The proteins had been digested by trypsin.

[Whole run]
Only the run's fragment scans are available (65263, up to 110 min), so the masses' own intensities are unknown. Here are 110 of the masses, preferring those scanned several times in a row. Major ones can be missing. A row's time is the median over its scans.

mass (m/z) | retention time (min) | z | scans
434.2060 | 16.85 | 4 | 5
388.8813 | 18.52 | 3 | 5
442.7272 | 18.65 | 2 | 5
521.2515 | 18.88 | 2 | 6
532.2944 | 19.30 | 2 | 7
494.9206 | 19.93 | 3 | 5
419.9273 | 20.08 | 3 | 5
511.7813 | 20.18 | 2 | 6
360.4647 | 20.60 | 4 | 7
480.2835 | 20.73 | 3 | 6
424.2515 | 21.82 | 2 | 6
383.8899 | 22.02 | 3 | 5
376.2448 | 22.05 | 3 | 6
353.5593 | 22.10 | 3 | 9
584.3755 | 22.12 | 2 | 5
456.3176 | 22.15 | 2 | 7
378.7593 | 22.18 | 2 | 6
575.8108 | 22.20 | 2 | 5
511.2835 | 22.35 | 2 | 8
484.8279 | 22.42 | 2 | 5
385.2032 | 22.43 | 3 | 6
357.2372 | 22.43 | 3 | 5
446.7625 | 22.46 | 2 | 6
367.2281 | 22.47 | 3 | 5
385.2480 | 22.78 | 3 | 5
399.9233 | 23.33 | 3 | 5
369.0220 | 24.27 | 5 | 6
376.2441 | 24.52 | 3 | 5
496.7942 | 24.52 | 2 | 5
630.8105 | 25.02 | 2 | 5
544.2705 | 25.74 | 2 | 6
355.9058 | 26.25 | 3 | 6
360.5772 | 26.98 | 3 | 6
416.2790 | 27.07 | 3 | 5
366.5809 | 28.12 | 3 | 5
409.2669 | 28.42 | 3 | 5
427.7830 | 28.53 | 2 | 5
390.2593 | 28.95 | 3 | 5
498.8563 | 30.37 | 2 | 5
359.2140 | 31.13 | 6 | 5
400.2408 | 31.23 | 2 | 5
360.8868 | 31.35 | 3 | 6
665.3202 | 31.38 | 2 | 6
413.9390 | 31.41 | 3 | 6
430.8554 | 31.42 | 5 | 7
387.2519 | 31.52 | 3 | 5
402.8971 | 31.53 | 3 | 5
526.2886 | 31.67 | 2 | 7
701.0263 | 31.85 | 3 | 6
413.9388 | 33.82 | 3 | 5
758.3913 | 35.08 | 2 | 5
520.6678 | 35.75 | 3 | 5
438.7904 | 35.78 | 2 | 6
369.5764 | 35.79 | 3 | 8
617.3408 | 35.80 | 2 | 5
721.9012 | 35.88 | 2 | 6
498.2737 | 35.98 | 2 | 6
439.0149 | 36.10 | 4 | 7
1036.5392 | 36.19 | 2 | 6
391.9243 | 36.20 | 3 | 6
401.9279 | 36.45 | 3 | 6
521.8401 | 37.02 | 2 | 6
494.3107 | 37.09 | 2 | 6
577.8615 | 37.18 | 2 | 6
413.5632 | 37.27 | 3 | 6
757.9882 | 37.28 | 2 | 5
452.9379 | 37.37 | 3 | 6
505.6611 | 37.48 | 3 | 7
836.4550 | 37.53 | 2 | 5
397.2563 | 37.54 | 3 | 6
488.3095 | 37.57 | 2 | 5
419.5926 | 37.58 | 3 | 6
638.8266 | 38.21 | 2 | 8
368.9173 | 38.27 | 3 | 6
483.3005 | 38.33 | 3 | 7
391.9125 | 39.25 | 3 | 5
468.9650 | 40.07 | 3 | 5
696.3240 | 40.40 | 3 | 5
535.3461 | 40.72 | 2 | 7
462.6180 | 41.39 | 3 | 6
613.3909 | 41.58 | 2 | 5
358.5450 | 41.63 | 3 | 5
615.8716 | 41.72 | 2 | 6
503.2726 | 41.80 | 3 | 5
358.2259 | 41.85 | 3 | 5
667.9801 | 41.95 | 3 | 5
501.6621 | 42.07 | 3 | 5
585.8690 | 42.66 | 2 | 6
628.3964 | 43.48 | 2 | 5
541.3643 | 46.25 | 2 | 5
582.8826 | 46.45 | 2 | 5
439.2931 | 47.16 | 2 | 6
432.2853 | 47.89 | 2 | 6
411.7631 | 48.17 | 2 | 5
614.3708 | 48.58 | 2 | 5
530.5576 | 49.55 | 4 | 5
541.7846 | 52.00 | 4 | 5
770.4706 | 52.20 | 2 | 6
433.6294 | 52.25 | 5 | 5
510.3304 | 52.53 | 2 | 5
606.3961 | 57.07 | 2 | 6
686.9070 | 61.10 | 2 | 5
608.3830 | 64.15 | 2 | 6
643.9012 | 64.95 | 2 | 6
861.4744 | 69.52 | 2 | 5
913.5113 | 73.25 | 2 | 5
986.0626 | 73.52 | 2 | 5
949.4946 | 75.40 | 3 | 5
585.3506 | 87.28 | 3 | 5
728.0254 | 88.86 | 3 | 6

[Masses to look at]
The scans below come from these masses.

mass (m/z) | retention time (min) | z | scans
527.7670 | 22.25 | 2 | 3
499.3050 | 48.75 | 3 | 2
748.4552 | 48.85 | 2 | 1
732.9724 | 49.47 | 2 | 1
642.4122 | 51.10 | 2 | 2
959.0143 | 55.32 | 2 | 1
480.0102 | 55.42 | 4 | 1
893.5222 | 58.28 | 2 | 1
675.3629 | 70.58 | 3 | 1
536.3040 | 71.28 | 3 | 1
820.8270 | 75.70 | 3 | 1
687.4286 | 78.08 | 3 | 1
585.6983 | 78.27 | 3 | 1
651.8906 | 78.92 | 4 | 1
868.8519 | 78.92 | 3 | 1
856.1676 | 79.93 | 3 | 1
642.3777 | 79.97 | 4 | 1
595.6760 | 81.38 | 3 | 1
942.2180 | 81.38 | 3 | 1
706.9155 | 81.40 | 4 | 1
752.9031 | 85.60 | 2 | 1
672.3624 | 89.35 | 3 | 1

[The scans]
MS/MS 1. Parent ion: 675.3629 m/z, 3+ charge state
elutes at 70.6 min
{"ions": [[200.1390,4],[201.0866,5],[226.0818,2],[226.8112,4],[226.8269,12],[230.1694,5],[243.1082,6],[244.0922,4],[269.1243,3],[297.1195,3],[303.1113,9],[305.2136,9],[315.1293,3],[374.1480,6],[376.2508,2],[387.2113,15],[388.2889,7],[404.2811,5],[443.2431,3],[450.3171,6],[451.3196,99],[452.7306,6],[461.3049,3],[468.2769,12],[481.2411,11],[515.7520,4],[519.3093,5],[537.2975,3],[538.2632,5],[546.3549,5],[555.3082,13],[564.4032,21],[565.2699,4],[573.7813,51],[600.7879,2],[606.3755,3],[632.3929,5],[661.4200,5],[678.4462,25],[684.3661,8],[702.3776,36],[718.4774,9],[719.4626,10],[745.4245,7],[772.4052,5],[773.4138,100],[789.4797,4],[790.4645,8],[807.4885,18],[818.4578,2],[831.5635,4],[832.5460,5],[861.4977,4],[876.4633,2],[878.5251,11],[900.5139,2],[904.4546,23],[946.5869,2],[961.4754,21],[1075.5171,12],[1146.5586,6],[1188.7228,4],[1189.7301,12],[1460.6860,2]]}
Fragment matches:
  451.3196 y1
  564.4032 y2
  678.4462 y3
  807.4885 y4
  878.5251 y5
  468.2769 b1
  555.3082 b2
  702.3776 b3
  773.4138 b4
  904.4546 b5
  961.4754 b6
  1075.5171 b7
  1146.5586 b8
  1460.6860 b11
  661.4200 y3-NH3
  789.4797 y4-H2O
  790.4645 y4-NH3
  861.4977 y5-NH3
  537.2975 b2-H2O
  684.3661 b3-H2O
  745.4245 a4
  876.4633 a5
  201.0866 internal AE
  226.0818 internal EN-H2O
  243.1082 internal GNA
  244.0922 internal EN
  297.1195 internal AEN-H2O
  303.1113 internal MGN
  315.1293 internal AEN
  374.1480 internal AMGN
  305.2136 tag ion
Top candidate: [TMTpro]-YSFAMGNAAENIK[TMTpro] (99%)

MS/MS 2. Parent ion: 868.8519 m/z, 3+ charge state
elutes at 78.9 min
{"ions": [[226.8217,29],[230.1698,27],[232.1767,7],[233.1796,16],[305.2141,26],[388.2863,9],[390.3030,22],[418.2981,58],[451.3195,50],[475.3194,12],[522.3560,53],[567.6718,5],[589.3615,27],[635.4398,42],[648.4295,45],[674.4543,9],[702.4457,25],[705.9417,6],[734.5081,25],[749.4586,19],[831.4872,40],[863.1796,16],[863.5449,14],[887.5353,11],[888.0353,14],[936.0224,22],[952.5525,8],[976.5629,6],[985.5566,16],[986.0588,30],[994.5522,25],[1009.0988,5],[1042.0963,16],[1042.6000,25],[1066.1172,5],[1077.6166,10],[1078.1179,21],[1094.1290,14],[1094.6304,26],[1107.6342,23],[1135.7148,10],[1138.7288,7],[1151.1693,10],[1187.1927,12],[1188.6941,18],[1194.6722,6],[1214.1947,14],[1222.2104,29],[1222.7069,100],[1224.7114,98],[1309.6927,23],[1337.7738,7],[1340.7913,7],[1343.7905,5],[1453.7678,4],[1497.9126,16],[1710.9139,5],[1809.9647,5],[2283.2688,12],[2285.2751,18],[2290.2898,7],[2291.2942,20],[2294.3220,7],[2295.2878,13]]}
Fragment matches:
  451.3195 y1
  522.3560 y2
  635.4398 y3
  734.5081 y4
  863.5449 y5
  648.4295 y6++
  705.9417 y7++
  1497.9126 y8
  749.4586 y8++
  887.5353 y10++
  1094.1290 y14++
  418.2981 b1
  475.3194 b2
  589.3615 b3
  702.4457 b4
  831.4872 b5
  994.5522 b6
  1107.6342 b7
  1194.6722 b8
  1309.6927 b9
  936.0224 b11++
  985.5566 b12++
  1042.0963 b13++
  1077.6166 b14++
  390.3030 a1
  674.4543 a4
  863.1796 parent-NH3+++
  305.2141 tag ion
  888.0353 y10++ isotope
  986.0588 b12++ isotope
  1042.6000 b13++ isotope
  1078.1179 b14++ isotope
  1094.6304 y14++ isotope
Top candidate: [TMTpro]-IGNIEYISDK[TMTpro]EVLAK[TMTpro] (99%)

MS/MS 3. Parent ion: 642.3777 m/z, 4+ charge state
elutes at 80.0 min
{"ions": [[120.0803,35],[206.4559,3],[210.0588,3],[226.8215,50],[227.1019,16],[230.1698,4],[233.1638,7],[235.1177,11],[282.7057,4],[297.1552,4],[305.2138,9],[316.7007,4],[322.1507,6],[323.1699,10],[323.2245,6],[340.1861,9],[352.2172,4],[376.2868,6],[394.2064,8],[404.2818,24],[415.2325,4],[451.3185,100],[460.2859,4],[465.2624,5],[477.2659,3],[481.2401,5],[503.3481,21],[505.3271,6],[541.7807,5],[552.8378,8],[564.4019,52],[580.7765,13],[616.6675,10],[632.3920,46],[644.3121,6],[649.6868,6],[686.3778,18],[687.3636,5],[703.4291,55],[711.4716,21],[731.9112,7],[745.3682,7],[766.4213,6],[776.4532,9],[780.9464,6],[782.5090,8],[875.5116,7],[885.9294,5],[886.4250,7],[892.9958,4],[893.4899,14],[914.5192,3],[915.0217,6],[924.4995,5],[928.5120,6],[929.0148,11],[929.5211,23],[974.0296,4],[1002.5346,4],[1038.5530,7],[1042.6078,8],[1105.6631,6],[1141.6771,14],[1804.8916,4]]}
Fragment matches:
  451.3185 y1
  564.4019 y2
  282.7057 y2++
  711.4716 y3
  782.5090 y4
  552.8378 y7++
  404.2818 b1
  503.3481 b2
  632.3920 b3
  703.4291 b4
  929.5211 b6
  1042.6078 b7
  1141.6771 b8
  731.9112 b11++
  892.9958 b14++
  928.5120 b15++
  376.2868 a1
  227.1019 internal PE
  235.1177 internal PH
  297.1552 internal PQA
  322.1507 internal PHS
  323.1699 internal PPQ
  340.1861 internal PEL
  394.2064 internal PPQA
  644.3121 internal PHSPPQ
  120.0803 F immonium
  305.2138 tag ion
  929.0148 b15++ isotope
Top candidate: [TMTpro]-VVEAPELVPHSPPQAFLK[TMTpro] (99%)

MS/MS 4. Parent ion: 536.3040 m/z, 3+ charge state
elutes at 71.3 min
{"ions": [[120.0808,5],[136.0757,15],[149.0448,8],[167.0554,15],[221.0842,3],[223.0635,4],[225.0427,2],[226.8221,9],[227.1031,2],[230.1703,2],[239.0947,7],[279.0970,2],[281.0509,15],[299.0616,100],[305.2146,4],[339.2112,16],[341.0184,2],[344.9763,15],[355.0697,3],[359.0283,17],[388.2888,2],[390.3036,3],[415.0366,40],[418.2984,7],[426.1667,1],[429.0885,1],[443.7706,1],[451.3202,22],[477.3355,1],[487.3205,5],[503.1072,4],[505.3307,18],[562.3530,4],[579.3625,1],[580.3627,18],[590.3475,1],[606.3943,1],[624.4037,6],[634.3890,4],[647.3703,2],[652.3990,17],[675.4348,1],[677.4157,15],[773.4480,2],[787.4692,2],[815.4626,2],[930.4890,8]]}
Fragment matches:
  451.3202 y1
  580.3627 y2
  677.4157 y3
  339.2112 y3++
  418.2984 b1
  505.3307 b2
  652.3990 b3
  815.4626 b4
  930.4890 b5
  562.3530 y2-H2O
  487.3205 b2-H2O
  634.3890 b3-H2O
  390.3036 a1
  477.3355 a2
  624.4037 a3
  787.4692 a4
  426.1667 internal FYD
  120.0808 F immonium
  136.0757 Y immonium
  305.2146 tag ion
Top candidate: [TMTpro]-LSFYDPEK[TMTpro] (99%)

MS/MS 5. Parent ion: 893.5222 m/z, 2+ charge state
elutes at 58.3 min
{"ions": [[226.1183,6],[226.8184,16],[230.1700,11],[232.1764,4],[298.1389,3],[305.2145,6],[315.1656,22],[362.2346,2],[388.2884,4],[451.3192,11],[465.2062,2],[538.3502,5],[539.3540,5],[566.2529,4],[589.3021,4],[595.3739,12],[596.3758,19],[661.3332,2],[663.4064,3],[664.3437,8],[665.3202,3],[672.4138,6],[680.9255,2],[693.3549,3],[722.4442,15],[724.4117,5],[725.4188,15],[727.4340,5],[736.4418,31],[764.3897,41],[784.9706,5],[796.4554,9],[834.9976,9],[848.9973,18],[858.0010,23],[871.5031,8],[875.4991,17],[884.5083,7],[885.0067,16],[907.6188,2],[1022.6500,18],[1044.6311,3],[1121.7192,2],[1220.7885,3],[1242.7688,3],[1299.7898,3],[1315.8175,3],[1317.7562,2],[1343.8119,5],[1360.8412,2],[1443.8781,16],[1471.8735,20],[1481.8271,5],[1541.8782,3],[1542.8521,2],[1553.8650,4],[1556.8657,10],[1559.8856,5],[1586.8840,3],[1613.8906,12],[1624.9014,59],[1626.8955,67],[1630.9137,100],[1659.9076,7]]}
Fragment matches: none
Top candidate: none found

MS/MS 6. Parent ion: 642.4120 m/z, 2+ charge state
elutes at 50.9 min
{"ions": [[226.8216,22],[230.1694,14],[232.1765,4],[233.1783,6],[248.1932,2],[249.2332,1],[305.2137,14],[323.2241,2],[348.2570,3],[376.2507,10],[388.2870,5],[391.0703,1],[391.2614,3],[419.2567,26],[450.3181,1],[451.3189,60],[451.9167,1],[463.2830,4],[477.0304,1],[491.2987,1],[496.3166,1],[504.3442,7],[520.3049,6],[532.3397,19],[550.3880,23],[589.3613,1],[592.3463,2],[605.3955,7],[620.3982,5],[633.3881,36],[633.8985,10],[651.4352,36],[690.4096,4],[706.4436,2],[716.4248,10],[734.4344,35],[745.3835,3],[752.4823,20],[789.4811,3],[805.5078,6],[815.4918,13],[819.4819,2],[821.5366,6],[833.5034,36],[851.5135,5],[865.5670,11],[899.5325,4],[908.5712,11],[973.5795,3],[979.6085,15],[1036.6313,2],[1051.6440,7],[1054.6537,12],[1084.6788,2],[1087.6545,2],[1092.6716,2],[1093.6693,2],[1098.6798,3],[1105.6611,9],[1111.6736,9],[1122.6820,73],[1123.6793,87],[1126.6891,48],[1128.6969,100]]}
Fragment matches:
  451.3189 y1
  550.3880 y2
  651.4352 y3
  821.5366 y5
  908.5712 y6
  376.2507 b1
  463.2830 b2
  520.3049 b3
  633.3881 b4
  734.4344 b5
  833.5034 b6
  716.4248 b5-H2O
  815.4918 b6-H2O
  348.2570 a1
  605.3955 a4
  706.4436 a5
  805.5078 a6
  633.8985 parent-NH3++
  305.2137 tag ion
Top candidate: [TMTpro]-ASGITVK[TMTpro] (99%)

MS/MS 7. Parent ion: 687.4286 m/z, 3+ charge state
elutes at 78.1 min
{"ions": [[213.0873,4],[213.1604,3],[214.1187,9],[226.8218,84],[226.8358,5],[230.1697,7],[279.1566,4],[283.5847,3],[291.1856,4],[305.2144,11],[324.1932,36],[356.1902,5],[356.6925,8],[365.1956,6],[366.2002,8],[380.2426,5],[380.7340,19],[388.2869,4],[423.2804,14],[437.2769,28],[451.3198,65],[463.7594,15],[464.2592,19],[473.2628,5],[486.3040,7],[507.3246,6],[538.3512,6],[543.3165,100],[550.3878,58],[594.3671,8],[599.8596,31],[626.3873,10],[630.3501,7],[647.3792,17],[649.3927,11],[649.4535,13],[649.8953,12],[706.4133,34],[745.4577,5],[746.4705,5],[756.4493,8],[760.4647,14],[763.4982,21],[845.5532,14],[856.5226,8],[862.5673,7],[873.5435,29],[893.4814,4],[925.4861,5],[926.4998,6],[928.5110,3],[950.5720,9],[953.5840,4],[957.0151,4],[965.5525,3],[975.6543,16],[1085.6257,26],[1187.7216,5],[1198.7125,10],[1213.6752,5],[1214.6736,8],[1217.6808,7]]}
Fragment matches:
  451.3198 y1
  550.3878 y2
  649.4535 y3
  763.4982 y4
  862.5673 y5
  975.6543 y6
  1187.7216 y8
  594.3671 y8++
  647.3792 b3
  324.1932 b3++
  760.4647 b4
  380.7340 b4++
  873.5435 b5
  437.2769 b5++
  1085.6257 b7
  543.3165 b7++
  1198.7125 b8
  599.8596 b8++
  649.3927 b9++
  706.4133 b10++
  746.4705 y4-NH3
  756.4493 y11-NH3++
  630.3501 b3-NH3
  856.5226 b5-NH3
  845.5532 a5
  213.0873 internal PN[Deamidated]
  213.1604 internal LV
  214.1187 internal VN
  305.2144 tag ion
  649.8953 b9++ isotope
Top candidate: [TMTpro]-RADLIPN[Deamidated]LVNVVK[TMTpro] (98%)

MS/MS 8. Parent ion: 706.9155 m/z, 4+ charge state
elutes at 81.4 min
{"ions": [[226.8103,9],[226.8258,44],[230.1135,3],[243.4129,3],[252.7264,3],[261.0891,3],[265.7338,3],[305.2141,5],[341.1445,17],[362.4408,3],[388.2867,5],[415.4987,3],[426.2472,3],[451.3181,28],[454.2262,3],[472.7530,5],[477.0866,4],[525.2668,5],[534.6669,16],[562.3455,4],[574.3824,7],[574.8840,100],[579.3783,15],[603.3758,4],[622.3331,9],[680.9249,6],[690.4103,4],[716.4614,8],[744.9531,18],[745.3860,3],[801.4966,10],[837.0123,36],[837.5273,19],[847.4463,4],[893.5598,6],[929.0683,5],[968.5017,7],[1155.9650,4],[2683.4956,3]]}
Fragment matches:
  451.3181 y1
  579.3783 y2
  968.5017 y5
  603.3758 b3
  716.4614 b4
  574.8840 b5++
  680.9249 b7++
  744.9531 b8++
  801.4966 b9++
  837.0123 b10++
  893.5598 b11++
  929.0683 b12++
  562.3455 y2-NH3
  690.4103 y3-H2O
  261.0891 internal ME
  341.1445 internal PDQ
  454.2262 internal PDQL
  525.2668 internal PDQLA
  305.2141 tag ion
Top candidate: [TMTpro]-QGLLK[TMTpro]PDQLALAMEEQK[TMTpro] (99%)

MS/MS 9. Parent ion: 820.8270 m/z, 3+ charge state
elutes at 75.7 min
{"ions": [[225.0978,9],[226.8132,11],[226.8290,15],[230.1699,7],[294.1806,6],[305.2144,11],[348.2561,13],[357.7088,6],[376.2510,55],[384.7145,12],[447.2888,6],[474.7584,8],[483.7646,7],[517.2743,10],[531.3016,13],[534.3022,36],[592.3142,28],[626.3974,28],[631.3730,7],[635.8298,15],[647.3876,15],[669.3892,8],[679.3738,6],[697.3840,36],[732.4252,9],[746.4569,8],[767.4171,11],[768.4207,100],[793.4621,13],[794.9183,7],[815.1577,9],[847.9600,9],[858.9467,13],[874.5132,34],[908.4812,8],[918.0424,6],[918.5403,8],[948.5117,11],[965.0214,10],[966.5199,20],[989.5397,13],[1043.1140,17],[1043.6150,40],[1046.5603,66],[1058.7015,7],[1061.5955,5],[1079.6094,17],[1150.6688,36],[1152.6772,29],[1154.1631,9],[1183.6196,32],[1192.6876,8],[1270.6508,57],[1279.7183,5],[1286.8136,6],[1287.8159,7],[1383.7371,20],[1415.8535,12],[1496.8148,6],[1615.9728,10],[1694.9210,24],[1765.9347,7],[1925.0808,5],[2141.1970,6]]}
Fragment matches:
  626.3974 y5
  1058.7015 y6
  1286.8136 y8
  1415.8535 y9
  1615.9728 y11
  1043.1140 y16++
  376.2510 b1
  631.3730 b4
  732.4252 b5
  918.0424 b12++
  348.2561 a1
  815.1577 parent-NH3+++
  305.2144 tag ion
  918.5403 b12++ isotope
  1043.6150 y16++ isotope
  1287.8159 y8 isotope
Top candidate: [TMTpro]-APASTLSLEEVK[TMTpro]PQIIR (98%)
Likely interfering peptide: [TMTpro]-AASYAPTLISHGDQVLPYVR [z=3] - b2 447.2888, y4 534.3022, y5 647.3876, b4 697.3840, y6 746.4569, b5 768.4207, y7 874.5132, b7 966.5199, y8 989.5397, y9 1046.5603, b8 1079.6094, y10 1183.6196, b9 1192.6876, y11 1270.6508, b10 1279.7183, y12 1383.7371, y13 1496.8148, y15 1694.9210

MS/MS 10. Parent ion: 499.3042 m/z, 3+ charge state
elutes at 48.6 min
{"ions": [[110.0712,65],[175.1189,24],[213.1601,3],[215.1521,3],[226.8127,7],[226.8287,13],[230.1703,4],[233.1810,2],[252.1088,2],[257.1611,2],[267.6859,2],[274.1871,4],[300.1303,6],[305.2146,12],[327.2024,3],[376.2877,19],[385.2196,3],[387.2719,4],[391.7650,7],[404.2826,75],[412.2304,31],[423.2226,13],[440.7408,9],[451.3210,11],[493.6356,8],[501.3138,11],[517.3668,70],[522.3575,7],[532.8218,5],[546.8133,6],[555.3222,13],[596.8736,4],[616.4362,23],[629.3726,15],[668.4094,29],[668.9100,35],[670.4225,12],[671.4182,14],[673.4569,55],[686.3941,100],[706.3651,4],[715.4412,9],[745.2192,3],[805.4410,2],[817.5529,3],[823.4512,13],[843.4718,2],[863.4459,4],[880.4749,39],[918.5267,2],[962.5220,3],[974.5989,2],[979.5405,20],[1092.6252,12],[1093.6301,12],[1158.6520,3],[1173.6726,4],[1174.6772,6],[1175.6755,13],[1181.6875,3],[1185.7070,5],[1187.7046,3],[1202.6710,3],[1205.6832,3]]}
Fragment matches:
  175.1189 y1
  274.1871 y2
  387.2719 y3
  501.3138 y4
  629.3726 y5
  686.3941 y6
  823.4512 y7
  412.2304 y7++
  880.4749 y8
  440.7408 y8++
  979.5405 y9
  1092.6252 y10
  546.8133 y10++
  404.2826 b1
  517.3668 b2
  616.4362 b3
  673.4569 b4
  555.3222 b8++
  257.1611 y2-NH3
  863.4459 y8-NH3
  962.5220 y9-NH3
  376.2877 a1
  213.1601 internal IV
  252.1088 internal GHG
  300.1303 internal GQN
  327.2024 internal NLV
  110.0712 H immonium
  305.2146 tag ion
  1093.6301 y10 isotope
Top candidate: [TMTpro]-VIVGHGQNLVR (99%)

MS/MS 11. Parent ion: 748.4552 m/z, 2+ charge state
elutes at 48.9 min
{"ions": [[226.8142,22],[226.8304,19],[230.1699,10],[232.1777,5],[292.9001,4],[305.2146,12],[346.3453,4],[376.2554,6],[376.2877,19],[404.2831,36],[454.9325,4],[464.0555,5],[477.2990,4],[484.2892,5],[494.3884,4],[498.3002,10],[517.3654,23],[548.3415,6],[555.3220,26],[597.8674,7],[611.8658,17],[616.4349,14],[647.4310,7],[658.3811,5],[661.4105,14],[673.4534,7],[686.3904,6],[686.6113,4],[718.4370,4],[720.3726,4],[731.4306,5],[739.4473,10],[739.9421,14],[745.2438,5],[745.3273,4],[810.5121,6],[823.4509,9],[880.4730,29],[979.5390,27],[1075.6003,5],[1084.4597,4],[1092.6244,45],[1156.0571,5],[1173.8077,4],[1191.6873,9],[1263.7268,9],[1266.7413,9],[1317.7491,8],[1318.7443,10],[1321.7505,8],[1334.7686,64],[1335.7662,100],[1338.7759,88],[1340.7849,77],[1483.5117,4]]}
The same neutral mass as scan 10, in a different charge state and at about the same time. Shared peaks include that scan's b3, b4, b8++, y6, y7, y8, y9 and y10.
Fragment matches:
  686.3904 y6
  823.4509 y7
  880.4730 y8
  979.5390 y9
  1092.6244 y10
  404.2831 b1
  517.3654 b2
  616.4349 b3
  673.4534 b4
  810.5121 b5
  498.3002 b7++
  555.3220 b8++
  611.8658 b9++
  484.2892 y4-NH3
  1075.6003 y10-NH3
  376.2877 a1
  739.4473 parent-H2O++
  739.9421 parent-NH3++
  305.2146 tag ion
Top candidate: [TMTpro]-VIVGHGQNLVR (99%)

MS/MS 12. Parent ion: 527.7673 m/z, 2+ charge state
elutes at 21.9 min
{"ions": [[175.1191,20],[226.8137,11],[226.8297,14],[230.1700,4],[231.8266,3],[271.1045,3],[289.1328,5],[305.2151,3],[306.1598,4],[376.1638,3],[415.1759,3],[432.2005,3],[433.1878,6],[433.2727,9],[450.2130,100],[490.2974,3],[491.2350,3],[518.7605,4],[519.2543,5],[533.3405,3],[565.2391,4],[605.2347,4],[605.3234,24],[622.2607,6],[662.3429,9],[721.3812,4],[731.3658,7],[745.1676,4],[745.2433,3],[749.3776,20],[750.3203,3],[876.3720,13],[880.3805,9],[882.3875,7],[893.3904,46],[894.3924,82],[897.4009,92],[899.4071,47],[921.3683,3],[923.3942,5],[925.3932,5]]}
Fragment matches:
  175.1191 y1
  306.1598 y2
  450.2130 y4
  565.2391 y5
  622.2607 y6
  433.2727 b1
  490.2974 b2
  605.3234 b3
  662.3429 b4
  749.3776 b5
  289.1328 y2-NH3
  376.1638 y3-NH3
  432.2005 y4-H2O
  433.1878 y4-NH3
  605.2347 y6-NH3
  731.3658 b5-H2O
  721.3812 a5
  518.7605 parent-H2O++
  519.2543 parent-NH3++
  305.2151 tag ion
Top candidate: [TMTpro]-QGDGSMR (99%)

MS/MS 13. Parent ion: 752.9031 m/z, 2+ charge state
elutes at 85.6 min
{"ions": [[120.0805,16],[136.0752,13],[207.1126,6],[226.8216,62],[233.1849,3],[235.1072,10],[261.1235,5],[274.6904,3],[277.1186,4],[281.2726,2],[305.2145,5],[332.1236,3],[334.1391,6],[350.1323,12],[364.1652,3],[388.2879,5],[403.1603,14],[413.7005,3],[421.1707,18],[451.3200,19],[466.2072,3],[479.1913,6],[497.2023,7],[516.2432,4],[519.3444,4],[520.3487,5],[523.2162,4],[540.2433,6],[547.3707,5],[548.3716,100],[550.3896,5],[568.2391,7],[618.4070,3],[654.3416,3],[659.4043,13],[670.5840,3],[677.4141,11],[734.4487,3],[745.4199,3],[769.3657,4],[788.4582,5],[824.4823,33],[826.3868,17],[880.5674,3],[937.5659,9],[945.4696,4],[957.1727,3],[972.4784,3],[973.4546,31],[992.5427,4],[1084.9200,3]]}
Fragment matches:
  451.3200 y1
  548.3716 y2
  677.4141 y3
  824.4823 y4
  937.5659 y5
  235.1072 b2
  497.2023 b4
  568.2391 b5
  659.4043 y3-H2O
  364.1652 b3-H2O
  479.1913 b4-H2O
  207.1126 a2
  540.2433 a5
  277.1186 internal FE
  332.1236 internal SFD-H2O
  334.1391 internal FDA
  350.1323 internal SFD
  421.1707 internal SFDA
  120.0805 F immonium
  305.2145 tag ion
Top candidate: FSFDAIFEPK[TMTpro] (99%)

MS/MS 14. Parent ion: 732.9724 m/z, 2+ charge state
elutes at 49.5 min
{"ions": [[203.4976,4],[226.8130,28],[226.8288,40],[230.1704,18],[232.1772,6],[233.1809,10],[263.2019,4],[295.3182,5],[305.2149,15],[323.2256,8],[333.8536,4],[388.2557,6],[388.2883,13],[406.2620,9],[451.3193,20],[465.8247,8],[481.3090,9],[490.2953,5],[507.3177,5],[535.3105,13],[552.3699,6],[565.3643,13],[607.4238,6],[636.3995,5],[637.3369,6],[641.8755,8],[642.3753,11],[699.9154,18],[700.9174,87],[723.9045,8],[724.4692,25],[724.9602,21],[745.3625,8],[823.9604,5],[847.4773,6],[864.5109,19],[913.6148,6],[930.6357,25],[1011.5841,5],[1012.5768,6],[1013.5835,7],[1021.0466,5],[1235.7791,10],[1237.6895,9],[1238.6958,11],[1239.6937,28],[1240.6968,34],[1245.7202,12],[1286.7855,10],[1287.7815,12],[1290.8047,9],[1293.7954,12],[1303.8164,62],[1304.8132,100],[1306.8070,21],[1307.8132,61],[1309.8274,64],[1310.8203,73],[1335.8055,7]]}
Fragment matches:
  607.4238 y2
  930.6357 y5
  465.8247 y5++
  406.2620 b1
  535.3105 b2
  1290.8047 b6
  913.6148 y5-NH3
  507.3177 a2
  724.4692 parent-NH3++
  305.2149 tag ion
Top candidate: [TMTpro]-TEPLLK[TMTpro]R (85%)

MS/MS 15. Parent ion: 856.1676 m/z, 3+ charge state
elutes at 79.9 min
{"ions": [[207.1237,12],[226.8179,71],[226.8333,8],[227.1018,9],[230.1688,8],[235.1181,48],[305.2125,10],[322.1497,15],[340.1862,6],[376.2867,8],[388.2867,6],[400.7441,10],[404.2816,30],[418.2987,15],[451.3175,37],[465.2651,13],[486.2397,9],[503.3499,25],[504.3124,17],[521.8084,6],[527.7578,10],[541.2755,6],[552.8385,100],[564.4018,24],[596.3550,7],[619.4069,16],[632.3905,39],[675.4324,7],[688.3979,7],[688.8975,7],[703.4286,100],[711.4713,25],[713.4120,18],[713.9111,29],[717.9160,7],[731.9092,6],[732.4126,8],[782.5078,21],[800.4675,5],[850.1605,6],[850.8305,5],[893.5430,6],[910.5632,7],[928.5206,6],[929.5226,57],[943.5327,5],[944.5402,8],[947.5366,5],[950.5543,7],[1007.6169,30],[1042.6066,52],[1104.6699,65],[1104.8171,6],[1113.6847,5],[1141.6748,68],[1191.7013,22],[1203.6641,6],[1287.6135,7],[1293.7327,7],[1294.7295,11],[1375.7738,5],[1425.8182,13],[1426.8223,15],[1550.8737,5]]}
Same neutral mass as scan 3, at another charge and at about the same time. The peaks in common include scan 3's b8, b11++, b15++, y1, y2, y3, y4 and y7++.
Fragment matches:
  451.3175 y1
  564.4018 y2
  711.4713 y3
  782.5078 y4
  910.5632 y5
  1007.6169 y6
  504.3124 y6++
  1104.6699 y7
  552.8385 y7++
  1191.7013 y8
  596.3550 y8++
  1425.8182 y10
  713.4120 y10++
  404.2816 b1
  503.3499 b2
  632.3905 b3
  703.4286 b4
  929.5226 b6
  1042.6066 b7
  1141.6748 b8
  1375.7738 b10
  688.3979 b10++
  731.9092 b11++
  928.5206 b15++
  893.5430 y5-NH3
  376.2867 a1
  675.4324 a4
  1113.6847 a8
  850.1605 parent-H2O+++
  207.1237 internal PH-CO
  227.1018 internal PE
  235.1181 internal PH
  322.1497 internal PHS
  340.1862 internal PEL
  541.2755 internal PPQAF
  305.2125 tag ion
  688.8975 b10++ isotope
  713.9111 y10++ isotope
  732.4126 b11++ isotope
  1426.8223 y10 isotope
Top candidate: [TMTpro]-VVEAPELVPHSPPQAFLK[TMTpro] (99%)

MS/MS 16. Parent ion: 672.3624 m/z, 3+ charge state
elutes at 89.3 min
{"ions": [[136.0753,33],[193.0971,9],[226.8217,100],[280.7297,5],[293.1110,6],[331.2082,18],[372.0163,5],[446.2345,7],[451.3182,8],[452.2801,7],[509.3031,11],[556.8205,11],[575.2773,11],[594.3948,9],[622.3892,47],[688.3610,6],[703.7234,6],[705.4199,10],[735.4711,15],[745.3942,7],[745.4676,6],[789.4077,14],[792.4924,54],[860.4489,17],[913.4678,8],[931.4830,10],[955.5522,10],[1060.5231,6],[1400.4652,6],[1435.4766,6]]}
Fragment matches:
  331.2082 y3
  446.2345 y4
  575.2773 y5
  688.3610 y6
  789.4077 y7
  860.4489 y8
  931.4830 y9
  1060.5231 y10
  452.2801 b1
  509.3031 b2
  622.3892 b3
  735.4711 b4
  792.4924 b5
  955.5522 b6
  913.4678 y9-H2O
  594.3948 a3
  293.1110 internal YE
  136.0753 Y immonium
Top candidate: [TMTpro]-FGLLGYEAATLEDVGR (99%)

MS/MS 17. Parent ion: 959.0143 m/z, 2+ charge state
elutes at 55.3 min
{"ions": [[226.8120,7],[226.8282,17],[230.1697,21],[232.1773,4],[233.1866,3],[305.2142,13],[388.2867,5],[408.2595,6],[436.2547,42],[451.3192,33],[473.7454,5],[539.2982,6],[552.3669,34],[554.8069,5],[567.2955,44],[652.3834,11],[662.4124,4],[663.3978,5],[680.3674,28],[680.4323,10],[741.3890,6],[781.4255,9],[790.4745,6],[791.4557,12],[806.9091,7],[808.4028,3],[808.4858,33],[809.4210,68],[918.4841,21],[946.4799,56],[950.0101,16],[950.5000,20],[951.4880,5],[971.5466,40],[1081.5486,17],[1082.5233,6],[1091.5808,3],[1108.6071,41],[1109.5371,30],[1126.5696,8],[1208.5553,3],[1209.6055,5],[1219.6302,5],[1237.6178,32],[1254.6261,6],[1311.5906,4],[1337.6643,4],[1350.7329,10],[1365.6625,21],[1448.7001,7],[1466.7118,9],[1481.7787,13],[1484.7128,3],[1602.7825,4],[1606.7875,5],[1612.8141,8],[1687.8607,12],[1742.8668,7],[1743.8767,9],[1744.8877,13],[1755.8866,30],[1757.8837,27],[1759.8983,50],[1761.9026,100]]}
Fragment matches:
  451.3192 y1
  552.3669 y2
  680.4323 y3
  808.4858 y4
  971.5466 y5
  1108.6071 y6
  554.8069 y6++
  1350.7329 y8
  1481.7787 y9
  741.3890 y9++
  436.2547 b1
  567.2955 b2
  809.4210 b4
  946.4799 b5
  473.7454 b5++
  1109.5371 b6
  1365.6625 b8
  1466.7118 b9
  662.4124 y3-H2O
  663.3978 y3-NH3
  790.4745 y4-H2O
  791.4557 y4-NH3
  1091.5808 y6-NH3
  1219.6302 y7-H2O
  1448.7001 b9-H2O
  408.2595 a1
  539.2982 a2
  652.3834 a3
  781.4255 a4
  918.4841 a5
  1081.5486 a6
  1337.6643 a8
  950.0101 parent-H2O++
  950.5000 parent-NH3++
  305.2142 tag ion
Top candidate: [TMTpro]-MMLEHYQQTK[TMTpro] (99%)

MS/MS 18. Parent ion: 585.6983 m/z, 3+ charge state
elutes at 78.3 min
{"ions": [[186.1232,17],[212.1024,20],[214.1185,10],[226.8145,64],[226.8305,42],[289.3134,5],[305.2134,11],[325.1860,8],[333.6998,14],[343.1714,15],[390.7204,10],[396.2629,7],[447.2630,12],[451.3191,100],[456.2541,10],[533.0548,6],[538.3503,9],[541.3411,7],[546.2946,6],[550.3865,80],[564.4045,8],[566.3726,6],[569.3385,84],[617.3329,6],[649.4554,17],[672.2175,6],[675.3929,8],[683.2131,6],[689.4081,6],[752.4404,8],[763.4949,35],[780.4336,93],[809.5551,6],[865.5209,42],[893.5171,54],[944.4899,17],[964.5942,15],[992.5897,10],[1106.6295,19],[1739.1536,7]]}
Compared with scan 7, the neutral mass is about 305.19 Da lighter. Shared peaks include that scan's y1, y2, y3 and y4. Shifted by that mass, divided by the ion's charge: that scan's b7 to 780.4336, b7++ to 390.7204, b8 to 893.5171, b8++ to 447.2630.
Fragment matches:
  451.3191 y1
  550.3865 y2
  649.4554 y3
  763.4949 y4
  343.1714 b3
  456.2541 b4
  569.3385 b5
  333.6998 b6++
  780.4336 b7
  390.7204 b7++
  893.5171 b8
  447.2630 b8++
  992.5897 b9
  1106.6295 b10
  325.1860 b6-NH3++
  541.3411 a5
  752.4404 a7
  865.5209 a8
  964.5942 a9
  186.1232 internal VN-CO
  212.1024 internal PN
  214.1185 internal VN
  305.2134 tag ion
Top candidate: RADLIPNLVNVVK[TMTpro] (99%)

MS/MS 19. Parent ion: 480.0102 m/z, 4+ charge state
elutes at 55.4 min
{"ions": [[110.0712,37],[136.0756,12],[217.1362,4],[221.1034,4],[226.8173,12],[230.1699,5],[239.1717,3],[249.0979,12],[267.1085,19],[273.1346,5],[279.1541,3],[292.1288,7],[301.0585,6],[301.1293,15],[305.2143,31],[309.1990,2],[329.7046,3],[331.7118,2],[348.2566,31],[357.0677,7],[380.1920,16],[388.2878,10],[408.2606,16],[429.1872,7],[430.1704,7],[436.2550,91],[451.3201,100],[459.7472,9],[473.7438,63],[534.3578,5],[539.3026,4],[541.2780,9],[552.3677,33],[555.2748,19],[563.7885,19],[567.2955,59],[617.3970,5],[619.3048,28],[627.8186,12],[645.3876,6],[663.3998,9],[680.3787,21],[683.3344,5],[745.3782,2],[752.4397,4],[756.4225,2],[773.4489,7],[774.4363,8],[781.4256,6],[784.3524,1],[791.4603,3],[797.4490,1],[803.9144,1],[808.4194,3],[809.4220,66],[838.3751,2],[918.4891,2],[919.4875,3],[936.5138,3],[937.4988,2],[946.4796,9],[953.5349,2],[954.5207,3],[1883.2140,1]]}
The same neutral mass as scan 17, at another charge and at about the same time. Recurring here: scan 17's b1, b2, b4, b5, b5++, y1 and y2.
Fragment matches:
  451.3201 y1
  552.3677 y2
  436.2550 b1
  567.2955 b2
  680.3787 b3
  809.4220 b4
  946.4796 b5
  473.7438 b5++
  555.2748 b6++
  619.3048 b7++
  683.3344 b8++
  534.3578 y2-H2O
  663.3998 y3-NH3
  331.7118 y3-H2O++
  791.4603 y4-NH3
  953.5349 y5-H2O
  954.5207 y5-NH3
  408.2606 a1
  539.3026 a2
  781.4256 a4
  918.4891 a5
  249.0979 internal EH-H2O
  267.1085 internal EH
  273.1346 internal HY-CO
  292.1288 internal YQ
  301.1293 internal HY
  380.1920 internal LEH
  429.1872 internal HYQ
  430.1704 internal EHY
  110.0712 H immonium
  136.0756 Y immonium
  305.2143 tag ion
Top candidate: [TMTpro]-MMLEHYQQTK[TMTpro] (99%)

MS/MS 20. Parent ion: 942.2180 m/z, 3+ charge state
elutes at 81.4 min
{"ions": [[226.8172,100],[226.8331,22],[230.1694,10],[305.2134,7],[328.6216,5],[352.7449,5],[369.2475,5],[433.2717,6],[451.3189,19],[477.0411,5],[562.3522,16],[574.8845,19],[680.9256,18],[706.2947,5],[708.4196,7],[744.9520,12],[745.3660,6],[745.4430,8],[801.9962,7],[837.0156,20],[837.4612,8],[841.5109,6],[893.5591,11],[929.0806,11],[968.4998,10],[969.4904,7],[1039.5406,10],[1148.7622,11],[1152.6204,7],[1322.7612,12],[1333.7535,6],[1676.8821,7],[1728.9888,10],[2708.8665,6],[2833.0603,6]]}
The same neutral mass as scan 8, in a different charge state and at about the same time. The peaks in common include scan 8's b5++, b7++, b8++, b10++, b11++, b12++, y1 and y5.
Fragment matches:
  451.3189 y1
  708.4196 y3
  837.4612 y4
  968.4998 y5
  1039.5406 y6
  1152.6204 y7
  1676.8821 y12
  433.2717 b1
  1148.7622 b5
  574.8845 b5++
  680.9256 b7++
  744.9520 b8++
  837.0156 b10++
  893.5591 b11++
  929.0806 b12++
  562.3522 y2-NH3
  369.2475 internal LALA
  305.2134 tag ion
Top candidate: [TMTpro]-QGLLK[TMTpro]PDQLALAMEEQK[TMTpro] (99%)

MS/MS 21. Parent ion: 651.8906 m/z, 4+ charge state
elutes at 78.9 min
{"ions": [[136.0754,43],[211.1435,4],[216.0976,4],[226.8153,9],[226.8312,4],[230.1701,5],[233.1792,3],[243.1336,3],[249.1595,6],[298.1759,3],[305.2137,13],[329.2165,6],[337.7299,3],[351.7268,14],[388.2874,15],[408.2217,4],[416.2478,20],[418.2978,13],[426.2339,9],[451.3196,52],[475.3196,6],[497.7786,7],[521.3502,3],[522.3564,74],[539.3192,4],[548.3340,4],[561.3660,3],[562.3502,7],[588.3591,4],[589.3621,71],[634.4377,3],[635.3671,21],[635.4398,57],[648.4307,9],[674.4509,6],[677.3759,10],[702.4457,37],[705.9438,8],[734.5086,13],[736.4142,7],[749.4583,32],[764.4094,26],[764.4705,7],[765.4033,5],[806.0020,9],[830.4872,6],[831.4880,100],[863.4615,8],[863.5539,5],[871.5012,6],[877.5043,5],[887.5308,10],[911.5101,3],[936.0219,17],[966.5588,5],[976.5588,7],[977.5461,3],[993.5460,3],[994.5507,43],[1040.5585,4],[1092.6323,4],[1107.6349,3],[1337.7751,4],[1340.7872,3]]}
The same neutral mass as scan 2, in a different charge state and at about the same time. The peaks in common include that scan's y2, y3, y4, y5, y6++, y7++, y8++ and y10++.
Fragment matches:
  451.3196 y1
  522.3564 y2
  635.4398 y3
  734.5086 y4
  863.5539 y5
  648.4307 y6++
  705.9438 y7++
  749.4583 y8++
  806.0020 y9++
  887.5308 y10++
  418.2978 b1
  475.3196 b2
  589.3621 b3
  702.4457 b4
  831.4880 b5
  994.5507 b6
  1107.6349 b7
  871.5012 b10++
  936.0219 b11++
  561.3660 a3
  674.4509 a4
  966.5588 a6
  243.1336 internal IE
  548.3340 internal DK[TMTpro]
  562.3502 internal K[TMTpro]E
  635.3671 internal SDK[TMTpro]
  677.3759 internal DK[TMTpro]E
  764.4094 internal SDK[TMTpro]E
  136.0754 Y immonium
  305.2137 tag ion
Top candidate: [TMTpro]-IGNIEYISDK[TMTpro]EVLAK[TMTpro] (99%)

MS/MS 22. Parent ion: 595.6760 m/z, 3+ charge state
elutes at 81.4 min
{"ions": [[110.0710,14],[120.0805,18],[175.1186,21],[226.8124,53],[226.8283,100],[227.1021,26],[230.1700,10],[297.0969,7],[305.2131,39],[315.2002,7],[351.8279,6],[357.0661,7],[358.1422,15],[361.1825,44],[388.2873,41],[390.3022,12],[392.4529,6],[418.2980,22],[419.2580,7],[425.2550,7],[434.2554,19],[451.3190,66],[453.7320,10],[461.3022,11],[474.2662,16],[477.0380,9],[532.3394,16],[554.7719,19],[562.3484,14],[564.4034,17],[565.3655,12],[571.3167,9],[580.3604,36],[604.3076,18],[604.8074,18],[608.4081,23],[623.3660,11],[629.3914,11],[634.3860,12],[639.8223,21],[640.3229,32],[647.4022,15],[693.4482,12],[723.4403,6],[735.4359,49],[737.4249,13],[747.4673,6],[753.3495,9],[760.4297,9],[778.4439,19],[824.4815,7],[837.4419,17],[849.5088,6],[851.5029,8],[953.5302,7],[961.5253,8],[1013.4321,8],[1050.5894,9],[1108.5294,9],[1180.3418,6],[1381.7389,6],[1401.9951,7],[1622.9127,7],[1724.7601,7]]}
Fragment matches:
  451.3190 y1
  580.3604 y2
  693.4482 y3
  824.4815 y4
  953.5302 y5
  1050.5894 y6
  735.4359 b3
  961.5253 b5
  562.3484 y2-H2O
  305.2131 tag ion
Top candidate: [Acetyl]-M[Oxidation]LK[TMTpro]PEMIEK[TMTpro] (99%)

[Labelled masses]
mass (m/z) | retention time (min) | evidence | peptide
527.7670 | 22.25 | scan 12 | [TMTpro]-QGDGSMR
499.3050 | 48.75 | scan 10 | [TMTpro]-VIVGHGQNLVR
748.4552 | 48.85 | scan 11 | [TMTpro]-VIVGHGQNLVR
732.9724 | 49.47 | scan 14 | [TMTpro]-TEPLLK[TMTpro]R
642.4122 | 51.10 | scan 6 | [TMTpro]-ASGITVK[TMTpro]
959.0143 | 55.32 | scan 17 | [TMTpro]-MMLEHYQQTK[TMTpro]
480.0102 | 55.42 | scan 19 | [TMTpro]-MMLEHYQQTK[TMTpro]
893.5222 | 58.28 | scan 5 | unknown
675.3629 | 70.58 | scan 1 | [TMTpro]-YSFAMGNAAENIK[TMTpro]
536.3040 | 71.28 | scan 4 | [TMTpro]-LSFYDPEK[TMTpro]
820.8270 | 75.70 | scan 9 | [TMTpro]-APASTLSLEEVK[TMTpro]PQIIR
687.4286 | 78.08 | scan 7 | [TMTpro]-RADLIPN[Deamidated]LVNVVK[TMTpro]
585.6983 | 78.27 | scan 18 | RADLIPNLVNVVK[TMTpro]
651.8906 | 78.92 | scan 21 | [TMTpro]-IGNIEYISDK[TMTpro]EVLAK[TMTpro]
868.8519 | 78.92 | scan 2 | [TMTpro]-IGNIEYISDK[TMTpro]EVLAK[TMTpro]
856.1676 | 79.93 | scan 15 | [TMTpro]-VVEAPELVPHSPPQAFLK[TMTpro]
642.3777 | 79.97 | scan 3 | [TMTpro]-VVEAPELVPHSPPQAFLK[TMTpro]
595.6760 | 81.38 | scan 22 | [Acetyl]-M[Oxidation]LK[TMTpro]PEMIEK[TMTpro]
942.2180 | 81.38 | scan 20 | [TMTpro]-QGLLK[TMTpro]PDQLALAMEEQK[TMTpro]
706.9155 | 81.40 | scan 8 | [TMTpro]-QGLLK[TMTpro]PDQLALAMEEQK[TMTpro]
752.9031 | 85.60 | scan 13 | FSFDAIFEPK[TMTpro]
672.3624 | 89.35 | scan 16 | [TMTpro]-FGLLGYEAATLEDVGR